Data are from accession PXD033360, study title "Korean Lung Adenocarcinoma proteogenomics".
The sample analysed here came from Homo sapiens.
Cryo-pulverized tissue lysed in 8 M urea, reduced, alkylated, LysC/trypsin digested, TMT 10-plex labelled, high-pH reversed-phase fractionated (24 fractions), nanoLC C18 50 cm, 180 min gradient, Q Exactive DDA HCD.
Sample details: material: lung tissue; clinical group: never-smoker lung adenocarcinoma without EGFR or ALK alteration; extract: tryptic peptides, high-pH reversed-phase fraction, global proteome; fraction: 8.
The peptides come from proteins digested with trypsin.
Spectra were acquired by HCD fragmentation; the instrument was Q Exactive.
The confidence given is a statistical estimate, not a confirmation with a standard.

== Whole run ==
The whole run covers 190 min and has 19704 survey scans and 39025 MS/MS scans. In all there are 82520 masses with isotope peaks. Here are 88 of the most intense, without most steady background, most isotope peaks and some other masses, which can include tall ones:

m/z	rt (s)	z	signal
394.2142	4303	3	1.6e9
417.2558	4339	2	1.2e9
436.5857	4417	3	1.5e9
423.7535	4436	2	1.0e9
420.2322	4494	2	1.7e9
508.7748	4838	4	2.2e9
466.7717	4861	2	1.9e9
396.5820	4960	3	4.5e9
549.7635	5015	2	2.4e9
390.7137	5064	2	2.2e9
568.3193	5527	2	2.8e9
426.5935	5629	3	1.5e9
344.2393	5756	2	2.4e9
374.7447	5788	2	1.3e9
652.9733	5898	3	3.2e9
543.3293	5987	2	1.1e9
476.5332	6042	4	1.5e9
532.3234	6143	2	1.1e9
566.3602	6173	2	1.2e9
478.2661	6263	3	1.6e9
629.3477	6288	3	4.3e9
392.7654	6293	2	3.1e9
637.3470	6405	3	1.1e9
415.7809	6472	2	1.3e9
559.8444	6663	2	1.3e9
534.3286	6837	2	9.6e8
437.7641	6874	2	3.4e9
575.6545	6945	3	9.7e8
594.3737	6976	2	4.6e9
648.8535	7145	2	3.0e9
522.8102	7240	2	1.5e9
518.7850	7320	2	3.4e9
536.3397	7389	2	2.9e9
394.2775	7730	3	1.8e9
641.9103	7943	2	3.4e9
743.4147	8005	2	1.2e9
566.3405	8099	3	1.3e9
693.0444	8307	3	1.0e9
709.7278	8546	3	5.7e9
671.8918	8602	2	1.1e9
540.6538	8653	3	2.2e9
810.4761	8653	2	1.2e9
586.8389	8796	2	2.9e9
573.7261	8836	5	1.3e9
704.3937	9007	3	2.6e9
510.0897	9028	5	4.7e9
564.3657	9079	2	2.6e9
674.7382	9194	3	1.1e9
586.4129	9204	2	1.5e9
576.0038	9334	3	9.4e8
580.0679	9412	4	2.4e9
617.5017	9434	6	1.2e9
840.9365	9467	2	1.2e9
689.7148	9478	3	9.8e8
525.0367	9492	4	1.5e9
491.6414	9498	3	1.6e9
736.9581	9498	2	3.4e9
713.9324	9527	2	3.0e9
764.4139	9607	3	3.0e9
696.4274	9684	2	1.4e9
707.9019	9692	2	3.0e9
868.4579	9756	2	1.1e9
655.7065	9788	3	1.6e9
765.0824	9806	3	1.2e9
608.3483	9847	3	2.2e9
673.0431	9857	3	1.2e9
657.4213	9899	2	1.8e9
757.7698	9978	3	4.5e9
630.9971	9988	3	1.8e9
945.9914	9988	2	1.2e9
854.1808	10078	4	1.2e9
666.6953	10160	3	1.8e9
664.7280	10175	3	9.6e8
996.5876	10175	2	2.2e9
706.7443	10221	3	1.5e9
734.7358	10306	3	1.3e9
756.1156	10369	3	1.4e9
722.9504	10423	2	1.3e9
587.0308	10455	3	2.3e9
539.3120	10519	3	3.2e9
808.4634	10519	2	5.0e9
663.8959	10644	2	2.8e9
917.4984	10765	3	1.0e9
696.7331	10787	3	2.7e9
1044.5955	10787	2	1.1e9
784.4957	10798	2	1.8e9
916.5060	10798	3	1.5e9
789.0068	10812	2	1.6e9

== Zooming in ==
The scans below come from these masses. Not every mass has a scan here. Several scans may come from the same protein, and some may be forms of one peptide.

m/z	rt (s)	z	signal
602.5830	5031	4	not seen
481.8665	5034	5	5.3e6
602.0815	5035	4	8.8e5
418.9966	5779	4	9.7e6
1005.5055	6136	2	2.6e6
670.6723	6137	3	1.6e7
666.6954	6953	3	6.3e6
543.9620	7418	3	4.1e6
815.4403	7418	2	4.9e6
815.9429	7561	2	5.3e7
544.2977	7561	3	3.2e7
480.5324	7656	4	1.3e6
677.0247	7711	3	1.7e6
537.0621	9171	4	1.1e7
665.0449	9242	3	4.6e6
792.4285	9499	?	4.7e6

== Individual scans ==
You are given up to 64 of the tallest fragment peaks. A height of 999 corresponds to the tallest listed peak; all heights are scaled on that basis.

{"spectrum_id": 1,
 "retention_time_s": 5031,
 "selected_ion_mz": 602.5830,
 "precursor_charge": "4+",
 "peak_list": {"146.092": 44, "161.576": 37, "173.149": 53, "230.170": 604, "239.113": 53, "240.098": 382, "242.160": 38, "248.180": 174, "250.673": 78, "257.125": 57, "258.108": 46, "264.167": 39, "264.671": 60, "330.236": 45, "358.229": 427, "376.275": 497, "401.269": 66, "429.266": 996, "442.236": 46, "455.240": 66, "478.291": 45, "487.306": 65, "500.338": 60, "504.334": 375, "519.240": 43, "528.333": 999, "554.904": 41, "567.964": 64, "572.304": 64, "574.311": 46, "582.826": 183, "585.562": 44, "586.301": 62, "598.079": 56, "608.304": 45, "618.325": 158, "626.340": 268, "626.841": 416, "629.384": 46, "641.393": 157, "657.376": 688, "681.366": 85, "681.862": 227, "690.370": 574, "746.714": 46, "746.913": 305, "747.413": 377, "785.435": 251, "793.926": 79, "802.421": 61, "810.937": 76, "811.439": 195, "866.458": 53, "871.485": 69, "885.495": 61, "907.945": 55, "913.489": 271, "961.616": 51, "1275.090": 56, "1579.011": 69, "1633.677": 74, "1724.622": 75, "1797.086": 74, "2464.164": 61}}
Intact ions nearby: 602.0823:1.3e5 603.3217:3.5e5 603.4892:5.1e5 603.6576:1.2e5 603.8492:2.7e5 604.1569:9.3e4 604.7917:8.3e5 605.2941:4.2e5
Suggested sequence: (+229.16)-QAVEQQIQSHRETHQK(+229.16) picked at isotope +2 (confidence 0.99)
Protein: Kinesin-1 heavy chain (KIF5B, P33176)
Peak identities: 230.170: whole tag; 239.113: internal TH; 240.098: internal EQ-H2O; 257.125: internal QQ; 258.108: internal EQ; 330.236: a1; 358.229: b1; 376.275: y1; 401.269: a2; 429.266: b2; 487.306: y2-NH3; 500.338: a3; 504.334: y2; 528.333: b3; 574.311: y7-NH3^2; 582.826: y7^2; 626.340: y8^2; 626.841: y8^2+i; 629.384: a4; 641.393: y3; 657.376: b4; 681.862: y9-NH3^2; 690.370: y9^2; 746.913: y10^2; 747.413: y10^2+i; 785.435: b5; 802.421: y11-NH3^2; 810.937: y11^2; 811.439: y11^2+i; 866.458: y12-NH3^2; 871.485: y5; 885.495: a6; 913.489: b6

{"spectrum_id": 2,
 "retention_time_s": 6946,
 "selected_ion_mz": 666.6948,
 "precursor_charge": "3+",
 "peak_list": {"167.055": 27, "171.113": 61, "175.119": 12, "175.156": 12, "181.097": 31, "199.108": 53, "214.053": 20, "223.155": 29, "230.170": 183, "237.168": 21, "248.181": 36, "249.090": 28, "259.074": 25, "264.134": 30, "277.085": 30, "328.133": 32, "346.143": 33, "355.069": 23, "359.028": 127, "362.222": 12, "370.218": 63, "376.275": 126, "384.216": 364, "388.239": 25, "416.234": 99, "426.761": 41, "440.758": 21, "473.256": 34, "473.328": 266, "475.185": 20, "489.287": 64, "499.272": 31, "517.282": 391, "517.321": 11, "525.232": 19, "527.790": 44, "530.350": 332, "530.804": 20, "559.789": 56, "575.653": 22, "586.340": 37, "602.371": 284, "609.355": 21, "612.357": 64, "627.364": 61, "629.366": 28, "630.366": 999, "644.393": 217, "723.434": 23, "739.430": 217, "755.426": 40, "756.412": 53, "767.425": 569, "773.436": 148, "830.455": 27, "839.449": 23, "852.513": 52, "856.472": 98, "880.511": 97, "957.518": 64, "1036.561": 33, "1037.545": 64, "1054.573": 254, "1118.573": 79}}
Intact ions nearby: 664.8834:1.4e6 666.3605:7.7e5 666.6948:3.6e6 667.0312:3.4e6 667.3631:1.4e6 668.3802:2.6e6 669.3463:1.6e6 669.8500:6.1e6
Suggested sequence: (+229.16)-GETIHIPTM(+15.99)ENGPK(+229.16) (confidence 0.99)
Protein: Branched-chain-amino-acid aminotransferase, cytosolic (BCAT1, P54687)
Peak identities: 171.113: internal PT-CO; 181.097: internal PT-H2O; 199.108: internal PT; 230.170: whole tag; 237.168: y2^2; 249.090: internal TM(+15.99); 259.074: internal M(+15.99)E-H2O; 277.085: internal M(+15.99)E; 328.133: internal PTM(+15.99)-H2O; 346.143: internal PTM(+15.99); 376.275: y1; 384.216: b5^2; 388.239: a2; 416.234: b2; 440.758: b6^2; 473.328: y2; 475.185: internal PTM(+15.99)E; 489.287: b7^2; 499.272: b3-H2O; 517.282: b3; 527.790: y8-CH4SO^2; 530.350: y3; 530.804: b8-H2O^2; 559.789: y8^2; 602.371: a4; 612.357: b4-H2O; 627.364: y4-NH3; 630.366: b4; 644.393: y4; 739.430: a5; 755.426: y5-H2O; 756.412: y5-NH3; 767.425: b5; 773.436: y5; 852.513: a6; 856.472: y6-CH4SO; 880.511: b6; 957.518: y7-CH4SO; 1054.573: y8-CH4SO; 1118.573: y8

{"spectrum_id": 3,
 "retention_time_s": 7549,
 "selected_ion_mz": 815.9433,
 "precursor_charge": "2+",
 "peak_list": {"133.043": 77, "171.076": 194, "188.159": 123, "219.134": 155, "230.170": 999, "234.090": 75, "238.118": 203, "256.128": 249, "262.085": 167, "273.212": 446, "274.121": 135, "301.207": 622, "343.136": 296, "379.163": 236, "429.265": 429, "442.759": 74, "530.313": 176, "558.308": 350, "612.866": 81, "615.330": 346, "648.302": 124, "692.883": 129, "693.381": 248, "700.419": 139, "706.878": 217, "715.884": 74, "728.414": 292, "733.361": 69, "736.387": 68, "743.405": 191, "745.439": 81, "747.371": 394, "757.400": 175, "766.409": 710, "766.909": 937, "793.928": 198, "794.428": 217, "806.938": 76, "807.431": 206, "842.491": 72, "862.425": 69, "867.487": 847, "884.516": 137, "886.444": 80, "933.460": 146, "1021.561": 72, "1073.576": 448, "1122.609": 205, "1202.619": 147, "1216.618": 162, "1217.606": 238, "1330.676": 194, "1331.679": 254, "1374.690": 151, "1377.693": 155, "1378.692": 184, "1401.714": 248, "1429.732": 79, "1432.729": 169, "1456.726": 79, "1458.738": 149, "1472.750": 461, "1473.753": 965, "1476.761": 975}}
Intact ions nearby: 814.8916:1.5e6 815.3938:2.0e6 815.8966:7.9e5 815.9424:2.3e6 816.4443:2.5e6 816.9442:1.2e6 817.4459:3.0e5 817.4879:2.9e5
Suggested sequence: (+229.16)-AQEGLRPGTLC(+57.02)TV (confidence 0.99)
Protein: Cathepsin G (CTSG, P08311)
Peak identities: 133.043: C(cam) immonium; 219.134: y2; 230.170: whole tag; 238.118: internal PGT-H2O; 256.128: internal PGT; 273.212: a1; 301.207: b1; 379.163: y3; 429.265: b2; 442.759: b6^2; 530.313: a3; 558.308: b3; 615.330: b4; 700.419: a5; 706.878: b11^2; 728.414: b5; 747.371: y7; 757.400: b12^2; 806.938: p-H2O^2; 807.431: p-NH3^2; 867.487: b6-NH3; 884.516: b6; 886.444: y8-NH3; 1021.561: b8-NH3; 1073.576: y10; 1122.609: b9-NH3; 1202.619: y11; 1330.676: y12; 1331.679: y12+i

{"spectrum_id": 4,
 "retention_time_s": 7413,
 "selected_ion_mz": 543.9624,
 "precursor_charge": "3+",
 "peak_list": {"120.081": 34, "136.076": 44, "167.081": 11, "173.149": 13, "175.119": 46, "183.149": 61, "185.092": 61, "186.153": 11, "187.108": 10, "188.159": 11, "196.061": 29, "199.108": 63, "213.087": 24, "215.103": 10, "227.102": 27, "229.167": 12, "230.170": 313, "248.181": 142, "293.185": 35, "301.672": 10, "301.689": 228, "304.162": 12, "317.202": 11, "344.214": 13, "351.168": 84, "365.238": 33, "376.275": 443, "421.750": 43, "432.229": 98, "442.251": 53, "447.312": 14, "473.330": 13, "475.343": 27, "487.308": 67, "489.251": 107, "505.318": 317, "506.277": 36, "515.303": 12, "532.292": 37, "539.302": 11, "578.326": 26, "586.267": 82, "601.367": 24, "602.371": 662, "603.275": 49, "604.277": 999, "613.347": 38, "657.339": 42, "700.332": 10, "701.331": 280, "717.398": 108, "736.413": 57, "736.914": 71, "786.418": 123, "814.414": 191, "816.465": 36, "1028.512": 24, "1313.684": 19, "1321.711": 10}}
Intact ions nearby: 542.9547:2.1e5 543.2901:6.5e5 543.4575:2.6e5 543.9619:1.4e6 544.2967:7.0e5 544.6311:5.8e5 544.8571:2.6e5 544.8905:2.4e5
Suggested sequence: (+229.16)-SDGDPIVDPEK(+229.16) (confidence 0.99)
Protein: SWI/SNF complex subunit SMARCC2 (SMARCC2, Q8TAQ2)
Peak identities: 185.092: internal DP-CO; 187.108: internal VD-CO; 199.108: internal PE-CO; 213.087: internal DP; 215.103: internal VD; 227.102: internal PE; 230.170: whole tag; 301.689: y3^2; 317.202: b1; 376.275: y1; 432.229: b2; 487.308: y2-H2O; 489.251: b3; 505.318: y2; 586.267: b4-H2O; 602.371: y3; 604.277: b4; 657.339: y10^2; 701.331: b5; 717.398: y4; 786.418: a6; 814.414: b6; 816.465: y5; 1028.512: b8; 1313.684: y10

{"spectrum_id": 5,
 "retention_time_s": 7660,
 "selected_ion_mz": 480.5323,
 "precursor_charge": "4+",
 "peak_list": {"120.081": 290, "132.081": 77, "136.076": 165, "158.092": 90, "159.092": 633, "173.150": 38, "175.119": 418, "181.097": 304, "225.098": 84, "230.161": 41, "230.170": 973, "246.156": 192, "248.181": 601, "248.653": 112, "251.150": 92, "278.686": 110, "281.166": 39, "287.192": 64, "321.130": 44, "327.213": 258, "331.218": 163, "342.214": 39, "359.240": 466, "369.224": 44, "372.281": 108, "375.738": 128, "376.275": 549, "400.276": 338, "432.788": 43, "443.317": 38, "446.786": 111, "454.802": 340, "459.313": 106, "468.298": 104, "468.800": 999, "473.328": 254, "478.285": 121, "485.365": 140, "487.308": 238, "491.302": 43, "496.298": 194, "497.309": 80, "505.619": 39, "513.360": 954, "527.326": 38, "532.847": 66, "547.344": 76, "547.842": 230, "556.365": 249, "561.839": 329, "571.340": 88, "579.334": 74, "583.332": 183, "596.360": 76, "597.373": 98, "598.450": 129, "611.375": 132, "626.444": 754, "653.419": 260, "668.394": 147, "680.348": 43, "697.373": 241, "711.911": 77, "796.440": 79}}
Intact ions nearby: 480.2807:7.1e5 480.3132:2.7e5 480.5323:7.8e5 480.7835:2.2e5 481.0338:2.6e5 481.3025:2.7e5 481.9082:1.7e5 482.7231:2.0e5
Suggested sequence: (+229.16)-TFTK(+229.16)WVNSHLAR picked at isotope +1 (confidence 0.99)
Protein: Spectrin beta chain, non-erythrocytic 1 (SPTBN1, Q01082) (or a close relative)
Peak identities: 120.081: F immonium; 158.092: y1-NH3; 159.092: W immonium; 175.119: y1; 230.170: whole tag; 246.156: y2; 248.653: y4^2; 331.218: b1; 342.214: y3-NH3; 359.240: y3; 468.800: b4^2; 478.285: b2; 496.298: y4; 561.839: b5^2; 579.334: b3; 583.332: y5; 611.375: b6^2; 668.394: b7^2; 680.348: y6-NH3; 697.373: y6; 711.911: b8^2; 796.440: y7

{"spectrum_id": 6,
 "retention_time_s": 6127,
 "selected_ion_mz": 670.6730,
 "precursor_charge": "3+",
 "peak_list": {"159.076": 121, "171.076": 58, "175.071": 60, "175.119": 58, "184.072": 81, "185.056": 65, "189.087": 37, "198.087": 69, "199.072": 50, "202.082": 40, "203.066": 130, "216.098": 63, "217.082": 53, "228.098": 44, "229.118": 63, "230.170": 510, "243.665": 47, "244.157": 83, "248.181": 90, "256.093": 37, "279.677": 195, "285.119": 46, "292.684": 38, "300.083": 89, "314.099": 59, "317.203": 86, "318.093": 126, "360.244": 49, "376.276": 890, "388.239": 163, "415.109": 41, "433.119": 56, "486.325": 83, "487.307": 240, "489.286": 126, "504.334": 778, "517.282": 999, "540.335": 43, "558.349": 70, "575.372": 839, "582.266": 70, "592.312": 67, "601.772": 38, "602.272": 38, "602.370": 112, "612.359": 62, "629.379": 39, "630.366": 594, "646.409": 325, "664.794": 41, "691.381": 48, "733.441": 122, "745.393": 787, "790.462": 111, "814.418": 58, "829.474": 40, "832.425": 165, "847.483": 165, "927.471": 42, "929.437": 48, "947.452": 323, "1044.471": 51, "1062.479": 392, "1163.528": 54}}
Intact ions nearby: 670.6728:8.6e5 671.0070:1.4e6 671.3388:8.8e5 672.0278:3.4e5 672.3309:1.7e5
Suggested sequence: (+229.16)-SAEIDSDDTGGSAAQK(+229.16) (confidence 0.99)
Protein: Kinesin-1 heavy chain (KIF5B, P33176)
Peak identities: 159.076: internal TG; 175.071: internal DS-CO; 184.072: internal GGS-H2O; 185.056: internal DS-H2O; 189.087: internal DT-CO; 198.087: internal TGG-H2O; 199.072: internal DT-H2O; 202.082: internal GGS; 203.066: internal DS; 216.098: internal TGG; 217.082: internal DT; 229.118: internal ID; 230.170: whole tag; 244.157: y2-NH3^2; 279.677: y3-NH3^2; 300.083: internal DSD-H2O; 317.203: b1; 318.093: internal DSD; 360.244: a2; 376.276: y1; 388.239: b2; 433.119: internal DSDD; 486.325: y2-H2O; 487.307: y2-NH3; 489.286: a3; 504.334: y2; 517.282: b3; 558.349: y3-NH3; 575.372: y3; 602.370: a4; 612.359: b4-H2O; 629.379: y4-NH3; 630.366: b4; 646.409: y4; 733.441: y5; 745.393: b5; 790.462: y6; 814.418: b6-H2O; 829.474: y7-H2O; 832.425: b6; 847.483: y7; 929.437: b7-H2O; 947.452: b7; 1044.471: b8-H2O; 1062.479: b8; 1163.528: b9

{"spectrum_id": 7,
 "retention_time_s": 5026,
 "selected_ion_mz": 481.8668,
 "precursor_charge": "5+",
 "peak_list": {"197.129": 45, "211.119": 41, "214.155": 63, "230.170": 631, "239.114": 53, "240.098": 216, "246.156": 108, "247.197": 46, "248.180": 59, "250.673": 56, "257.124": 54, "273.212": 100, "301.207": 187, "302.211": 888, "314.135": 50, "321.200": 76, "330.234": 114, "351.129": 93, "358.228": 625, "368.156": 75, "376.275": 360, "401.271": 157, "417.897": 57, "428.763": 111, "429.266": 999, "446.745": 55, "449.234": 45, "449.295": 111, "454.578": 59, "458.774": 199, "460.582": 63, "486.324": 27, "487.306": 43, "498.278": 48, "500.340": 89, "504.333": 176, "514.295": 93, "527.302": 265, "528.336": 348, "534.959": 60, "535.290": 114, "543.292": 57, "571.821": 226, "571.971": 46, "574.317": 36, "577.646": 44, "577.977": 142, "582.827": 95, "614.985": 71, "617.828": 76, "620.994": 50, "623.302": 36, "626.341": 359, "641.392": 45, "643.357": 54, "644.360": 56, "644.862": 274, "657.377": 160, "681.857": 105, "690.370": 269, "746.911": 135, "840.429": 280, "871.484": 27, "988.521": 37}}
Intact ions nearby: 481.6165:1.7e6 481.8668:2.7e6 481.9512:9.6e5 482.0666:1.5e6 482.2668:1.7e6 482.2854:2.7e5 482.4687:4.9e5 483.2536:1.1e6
Suggested sequence: (+229.16)-QAVEQQIQSHRETHQK(+229.16) (confidence 0.99)
Protein: Kinesin-1 heavy chain (KIF5B, P33176)
Peak identities: 211.119: internal TH-CO; 230.170: whole tag; 239.114: internal TH; 257.124: internal QQ; 321.200: y3^2; 330.234: a1; 358.228: b1; 368.156: internal ETH; 376.275: y1; 401.271: a2; 417.897: y8^3; 429.266: b2; 460.582: y9^3; 486.324: y2-H2O; 487.306: y2-NH3; 498.278: y10^3; 500.340: a3; 504.333: y2; 514.295: y6^2; 528.336: b3; 574.317: y7-NH3^2; 582.827: y7^2; 617.828: y8-NH3^2; 626.341: y8^2; 641.392: y3; 657.377: b4; 681.857: y9-NH3^2; 690.370: y9^2; 746.911: y10^2; 871.484: y5

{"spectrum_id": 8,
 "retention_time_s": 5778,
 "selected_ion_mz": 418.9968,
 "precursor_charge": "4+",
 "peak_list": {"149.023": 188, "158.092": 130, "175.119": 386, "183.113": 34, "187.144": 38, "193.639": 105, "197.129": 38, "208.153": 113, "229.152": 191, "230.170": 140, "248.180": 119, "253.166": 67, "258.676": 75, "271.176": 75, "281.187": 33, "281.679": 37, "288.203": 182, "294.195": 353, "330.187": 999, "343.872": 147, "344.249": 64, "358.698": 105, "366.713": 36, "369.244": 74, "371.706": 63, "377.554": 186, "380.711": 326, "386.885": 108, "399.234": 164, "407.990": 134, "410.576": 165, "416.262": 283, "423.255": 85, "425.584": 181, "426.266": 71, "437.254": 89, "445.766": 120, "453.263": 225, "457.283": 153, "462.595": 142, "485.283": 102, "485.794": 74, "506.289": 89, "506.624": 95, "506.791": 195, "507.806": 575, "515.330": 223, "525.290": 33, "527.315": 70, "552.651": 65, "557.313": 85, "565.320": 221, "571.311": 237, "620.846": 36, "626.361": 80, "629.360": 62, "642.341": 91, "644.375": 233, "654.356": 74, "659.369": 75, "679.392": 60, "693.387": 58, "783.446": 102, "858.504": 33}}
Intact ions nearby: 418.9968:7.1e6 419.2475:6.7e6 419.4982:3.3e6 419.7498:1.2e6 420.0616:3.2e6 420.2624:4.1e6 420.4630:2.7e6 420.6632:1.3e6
Suggested sequence: (+229.16)-RGTDTLREVQLR (confidence 0.99)
Protein: Cathepsin G (CTSG, P08311)
Peak identities: 158.092: y1-NH3; 175.119: y1; 193.639: b1^2; 230.170: whole tag; 271.176: y2-NH3; 288.203: y2; 330.187: b4^2; 343.872: b7^3; 371.706: b5-H2O^2; 380.711: b5^2; 386.885: b8^3; 399.234: y3-NH3; 416.262: y3; 426.266: b2-NH3; 437.254: b6^2; 457.283: y7^2; 462.595: b10^3; 506.791: b7-NH3^2; 507.806: y8^2; 515.330: y4; 527.315: b3-NH3; 565.320: y9^2; 571.311: b8-NH3^2; 620.846: b9-NH3^2; 626.361: y5-H2O; 629.360: b9^2; 642.341: b4-NH3; 644.375: y5; 659.369: b4; 693.387: b10^2; 783.446: y6-NH3

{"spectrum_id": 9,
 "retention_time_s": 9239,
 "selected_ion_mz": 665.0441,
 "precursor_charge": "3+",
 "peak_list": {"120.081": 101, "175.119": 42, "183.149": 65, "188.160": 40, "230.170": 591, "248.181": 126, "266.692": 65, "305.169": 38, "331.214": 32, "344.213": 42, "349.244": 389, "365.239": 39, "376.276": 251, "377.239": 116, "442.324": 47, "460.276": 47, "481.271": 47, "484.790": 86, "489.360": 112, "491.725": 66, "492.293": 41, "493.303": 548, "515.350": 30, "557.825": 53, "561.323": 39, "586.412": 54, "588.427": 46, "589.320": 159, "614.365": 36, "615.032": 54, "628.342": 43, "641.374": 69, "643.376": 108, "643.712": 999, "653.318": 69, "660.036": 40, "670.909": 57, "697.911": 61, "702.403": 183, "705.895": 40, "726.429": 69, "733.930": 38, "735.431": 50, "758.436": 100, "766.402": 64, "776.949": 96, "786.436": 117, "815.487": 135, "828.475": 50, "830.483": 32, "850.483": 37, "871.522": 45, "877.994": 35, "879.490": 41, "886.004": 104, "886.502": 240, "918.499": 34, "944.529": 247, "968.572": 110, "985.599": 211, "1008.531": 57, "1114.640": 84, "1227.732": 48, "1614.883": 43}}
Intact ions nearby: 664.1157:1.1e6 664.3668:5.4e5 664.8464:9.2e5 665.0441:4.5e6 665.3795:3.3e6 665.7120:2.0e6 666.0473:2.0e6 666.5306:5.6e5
Suggested sequence: (+229.16)-FM(+15.99)ELLEPLNERK(+229.16) (confidence 0.99)
Protein: Spectrin beta chain, non-erythrocytic 1 (SPTBN1, Q01082)
Peak identities: 120.081: F immonium; 230.170: whole tag; 266.692: y2^2; 331.214: y3^2; 349.244: a1; 376.276: y1; 377.239: b1; 460.276: b2-CH4SO; 484.790: y6-NH3^2; 493.303: y6^2; 515.350: y2-NH3; 557.825: y7^2; 589.320: b3-CH4SO; 614.365: y8^2; 643.712: p-CH4SO^3; 653.318: b3; 670.909: y9^2; 702.403: b4-CH4SO; 726.429: y10-H2O^2; 735.431: y10^2; 758.436: y4-NH3; 766.402: b4; 815.487: b5-CH4SO; 871.522: y5-NH3; 879.490: b5; 944.529: b6-CH4SO; 968.572: y6-NH3; 985.599: y6; 1008.531: b6; 1114.640: y7; 1227.732: y8

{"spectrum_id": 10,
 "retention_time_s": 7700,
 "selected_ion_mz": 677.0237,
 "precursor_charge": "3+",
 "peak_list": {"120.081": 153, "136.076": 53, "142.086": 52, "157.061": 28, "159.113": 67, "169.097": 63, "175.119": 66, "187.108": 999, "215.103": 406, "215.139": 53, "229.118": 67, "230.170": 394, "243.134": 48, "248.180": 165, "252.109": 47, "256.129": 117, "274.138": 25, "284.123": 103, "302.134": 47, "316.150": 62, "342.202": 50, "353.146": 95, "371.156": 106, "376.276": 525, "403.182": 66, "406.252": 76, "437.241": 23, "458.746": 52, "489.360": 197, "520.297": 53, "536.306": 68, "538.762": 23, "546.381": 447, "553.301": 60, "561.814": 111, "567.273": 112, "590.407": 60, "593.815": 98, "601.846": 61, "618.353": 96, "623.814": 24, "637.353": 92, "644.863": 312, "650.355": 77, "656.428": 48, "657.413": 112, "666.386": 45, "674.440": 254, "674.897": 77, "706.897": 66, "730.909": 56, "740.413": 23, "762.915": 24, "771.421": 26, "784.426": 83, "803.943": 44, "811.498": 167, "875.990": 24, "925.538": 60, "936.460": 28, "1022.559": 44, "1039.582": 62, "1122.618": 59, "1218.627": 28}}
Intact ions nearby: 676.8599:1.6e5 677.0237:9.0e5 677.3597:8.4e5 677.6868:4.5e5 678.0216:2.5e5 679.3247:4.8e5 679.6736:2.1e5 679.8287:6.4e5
Suggested sequence: DVSSVELLM(+15.99)NNHQGIK(+229.16) (confidence 0.99)
Protein: Spectrin beta chain, non-erythrocytic 1 (SPTBN1, Q01082)
Peak identities: 187.108: a2; 215.103: b2; 215.139: internal EL-CO; 229.118: internal VE; 230.170: whole tag; 243.134: internal EL; 252.109: internal NH; 274.138: a3; 284.123: b3-H2O; 302.134: b3; 316.150: internal SVE; 342.202: internal VEL; 371.156: b4-H2O; 376.276: y1; 403.182: internal SSVE; 406.252: y5^2; 489.360: y2; 520.297: y7^2; 546.381: y3; 561.814: y8-CH4SO^2; 593.815: y8^2; 618.353: y9-CH4SO^2; 650.355: y9^2; 656.428: y4-H2O; 657.413: y4-NH3; 674.440: y4; 674.897: y10-CH4SO^2; 706.897: y10^2; 771.421: y11^2; 811.498: y5; 925.538: y6; 1022.559: y7-NH3; 1039.582: y7; 1122.618: y8-CH4SO

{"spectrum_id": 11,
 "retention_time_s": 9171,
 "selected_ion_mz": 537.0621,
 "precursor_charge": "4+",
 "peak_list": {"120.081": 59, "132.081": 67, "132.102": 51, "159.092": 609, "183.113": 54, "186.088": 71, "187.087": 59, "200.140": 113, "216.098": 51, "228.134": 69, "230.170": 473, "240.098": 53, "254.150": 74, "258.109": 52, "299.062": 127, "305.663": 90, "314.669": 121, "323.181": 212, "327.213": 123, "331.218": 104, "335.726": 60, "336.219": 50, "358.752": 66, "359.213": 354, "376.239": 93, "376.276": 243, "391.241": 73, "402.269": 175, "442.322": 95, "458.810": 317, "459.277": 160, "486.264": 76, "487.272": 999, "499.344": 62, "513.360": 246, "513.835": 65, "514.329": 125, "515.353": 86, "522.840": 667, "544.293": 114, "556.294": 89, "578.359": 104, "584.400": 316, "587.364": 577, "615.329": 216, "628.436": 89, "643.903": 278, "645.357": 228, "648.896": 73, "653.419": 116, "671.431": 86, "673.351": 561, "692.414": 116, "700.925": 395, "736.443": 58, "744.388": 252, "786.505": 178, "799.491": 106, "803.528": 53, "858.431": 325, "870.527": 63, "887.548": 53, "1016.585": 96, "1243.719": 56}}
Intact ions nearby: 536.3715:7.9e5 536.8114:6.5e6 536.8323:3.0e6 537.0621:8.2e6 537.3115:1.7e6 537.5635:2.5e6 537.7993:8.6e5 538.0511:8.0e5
Suggested sequence: (+229.16)-EQWANLEQLSAIRK(+229.16) picked at isotope +1 (confidence 0.99)
Protein: Spectrin beta chain, non-erythrocytic 1 (SPTBN1, Q01082)
Peak identities: 159.092: W immonium; 186.088: internal AN; 200.140: internal NL-CO; 228.134: internal NL; 230.170: whole tag; 240.098: internal EQ-H2O; 258.109: internal EQ; 331.218: a1; 358.752: y4^2; 359.213: b1; 376.276: y1; 402.269: y5^2; 458.810: y6^2; 459.277: a2; 487.272: b2; 513.835: y7-H2O^2; 514.329: y7-NH3^2; 515.353: y2-NH3; 522.840: y7^2; 578.359: y8-H2O^2; 587.364: y8^2; 628.436: y3-NH3; 643.903: y9^2; 645.357: a3; 673.351: b3; 692.414: y10-NH3^2; 700.925: y10^2; 736.443: y11^2; 744.388: b4; 786.505: y5-NH3; 803.528: y5; 858.431: b5

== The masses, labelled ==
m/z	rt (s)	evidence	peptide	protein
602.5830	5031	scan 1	(+229.16)-QAVEQQIQSHRETHQK(+229.16) picked at isotope +2	KIF5B
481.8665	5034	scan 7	(+229.16)-QAVEQQIQSHRETHQK(+229.16)	KIF5B
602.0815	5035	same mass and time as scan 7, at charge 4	(+229.16)-QAVEQQIQSHRETHQK(+229.16)	KIF5B
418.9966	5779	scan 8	(+229.16)-RGTDTLREVQLR	CTSG
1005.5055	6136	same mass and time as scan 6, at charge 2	(+229.16)-SAEIDSDDTGGSAAQK(+229.16)	KIF5B
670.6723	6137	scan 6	(+229.16)-SAEIDSDDTGGSAAQK(+229.16)	KIF5B
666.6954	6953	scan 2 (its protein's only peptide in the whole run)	(+229.16)-GETIHIPTM(+15.99)ENGPK(+229.16)	BCAT1 (rests on one peptide)
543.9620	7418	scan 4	(+229.16)-SDGDPIVDPEK(+229.16)	SMARCC2
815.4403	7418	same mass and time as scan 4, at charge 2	(+229.16)-SDGDPIVDPEK(+229.16)	SMARCC2
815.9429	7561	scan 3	(+229.16)-AQEGLRPGTLC(+57.02)TV	CTSG
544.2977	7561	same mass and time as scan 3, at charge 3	(+229.16)-AQEGLRPGTLC(+57.02)TV	CTSG
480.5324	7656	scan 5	(+229.16)-TFTK(+229.16)WVNSHLAR picked at isotope +1	SPTBN1 (or a close relative)
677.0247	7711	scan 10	DVSSVELLM(+15.99)NNHQGIK(+229.16)	SPTBN1
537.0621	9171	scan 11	(+229.16)-EQWANLEQLSAIRK(+229.16) picked at isotope +1	SPTBN1
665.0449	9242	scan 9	(+229.16)-FM(+15.99)ELLEPLNERK(+229.16)	SPTBN1
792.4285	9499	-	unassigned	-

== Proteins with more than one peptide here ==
- Scans 1, 6 and 7: 2 peptides of Kinesin-1 heavy chain (KIF5B, P33176). These scans cover residues 699-714 and 814-829 of its 963 residues.
- Scans 3 and 8: 2 peptides of Cathepsin G (CTSG, P08311). These scans cover residues 132-144 and 154-165 of its 255 residues.
- Scans 5, 9, 10 and 11: 4 peptides of Spectrin beta chain, non-erythrocytic 1 (SPTBN1, Q01082). These scans cover residues 59-70, 724-737, 1467-1478 and 1942-1957 of its 2364 residues. 1 of the peptides could also come from a close relative.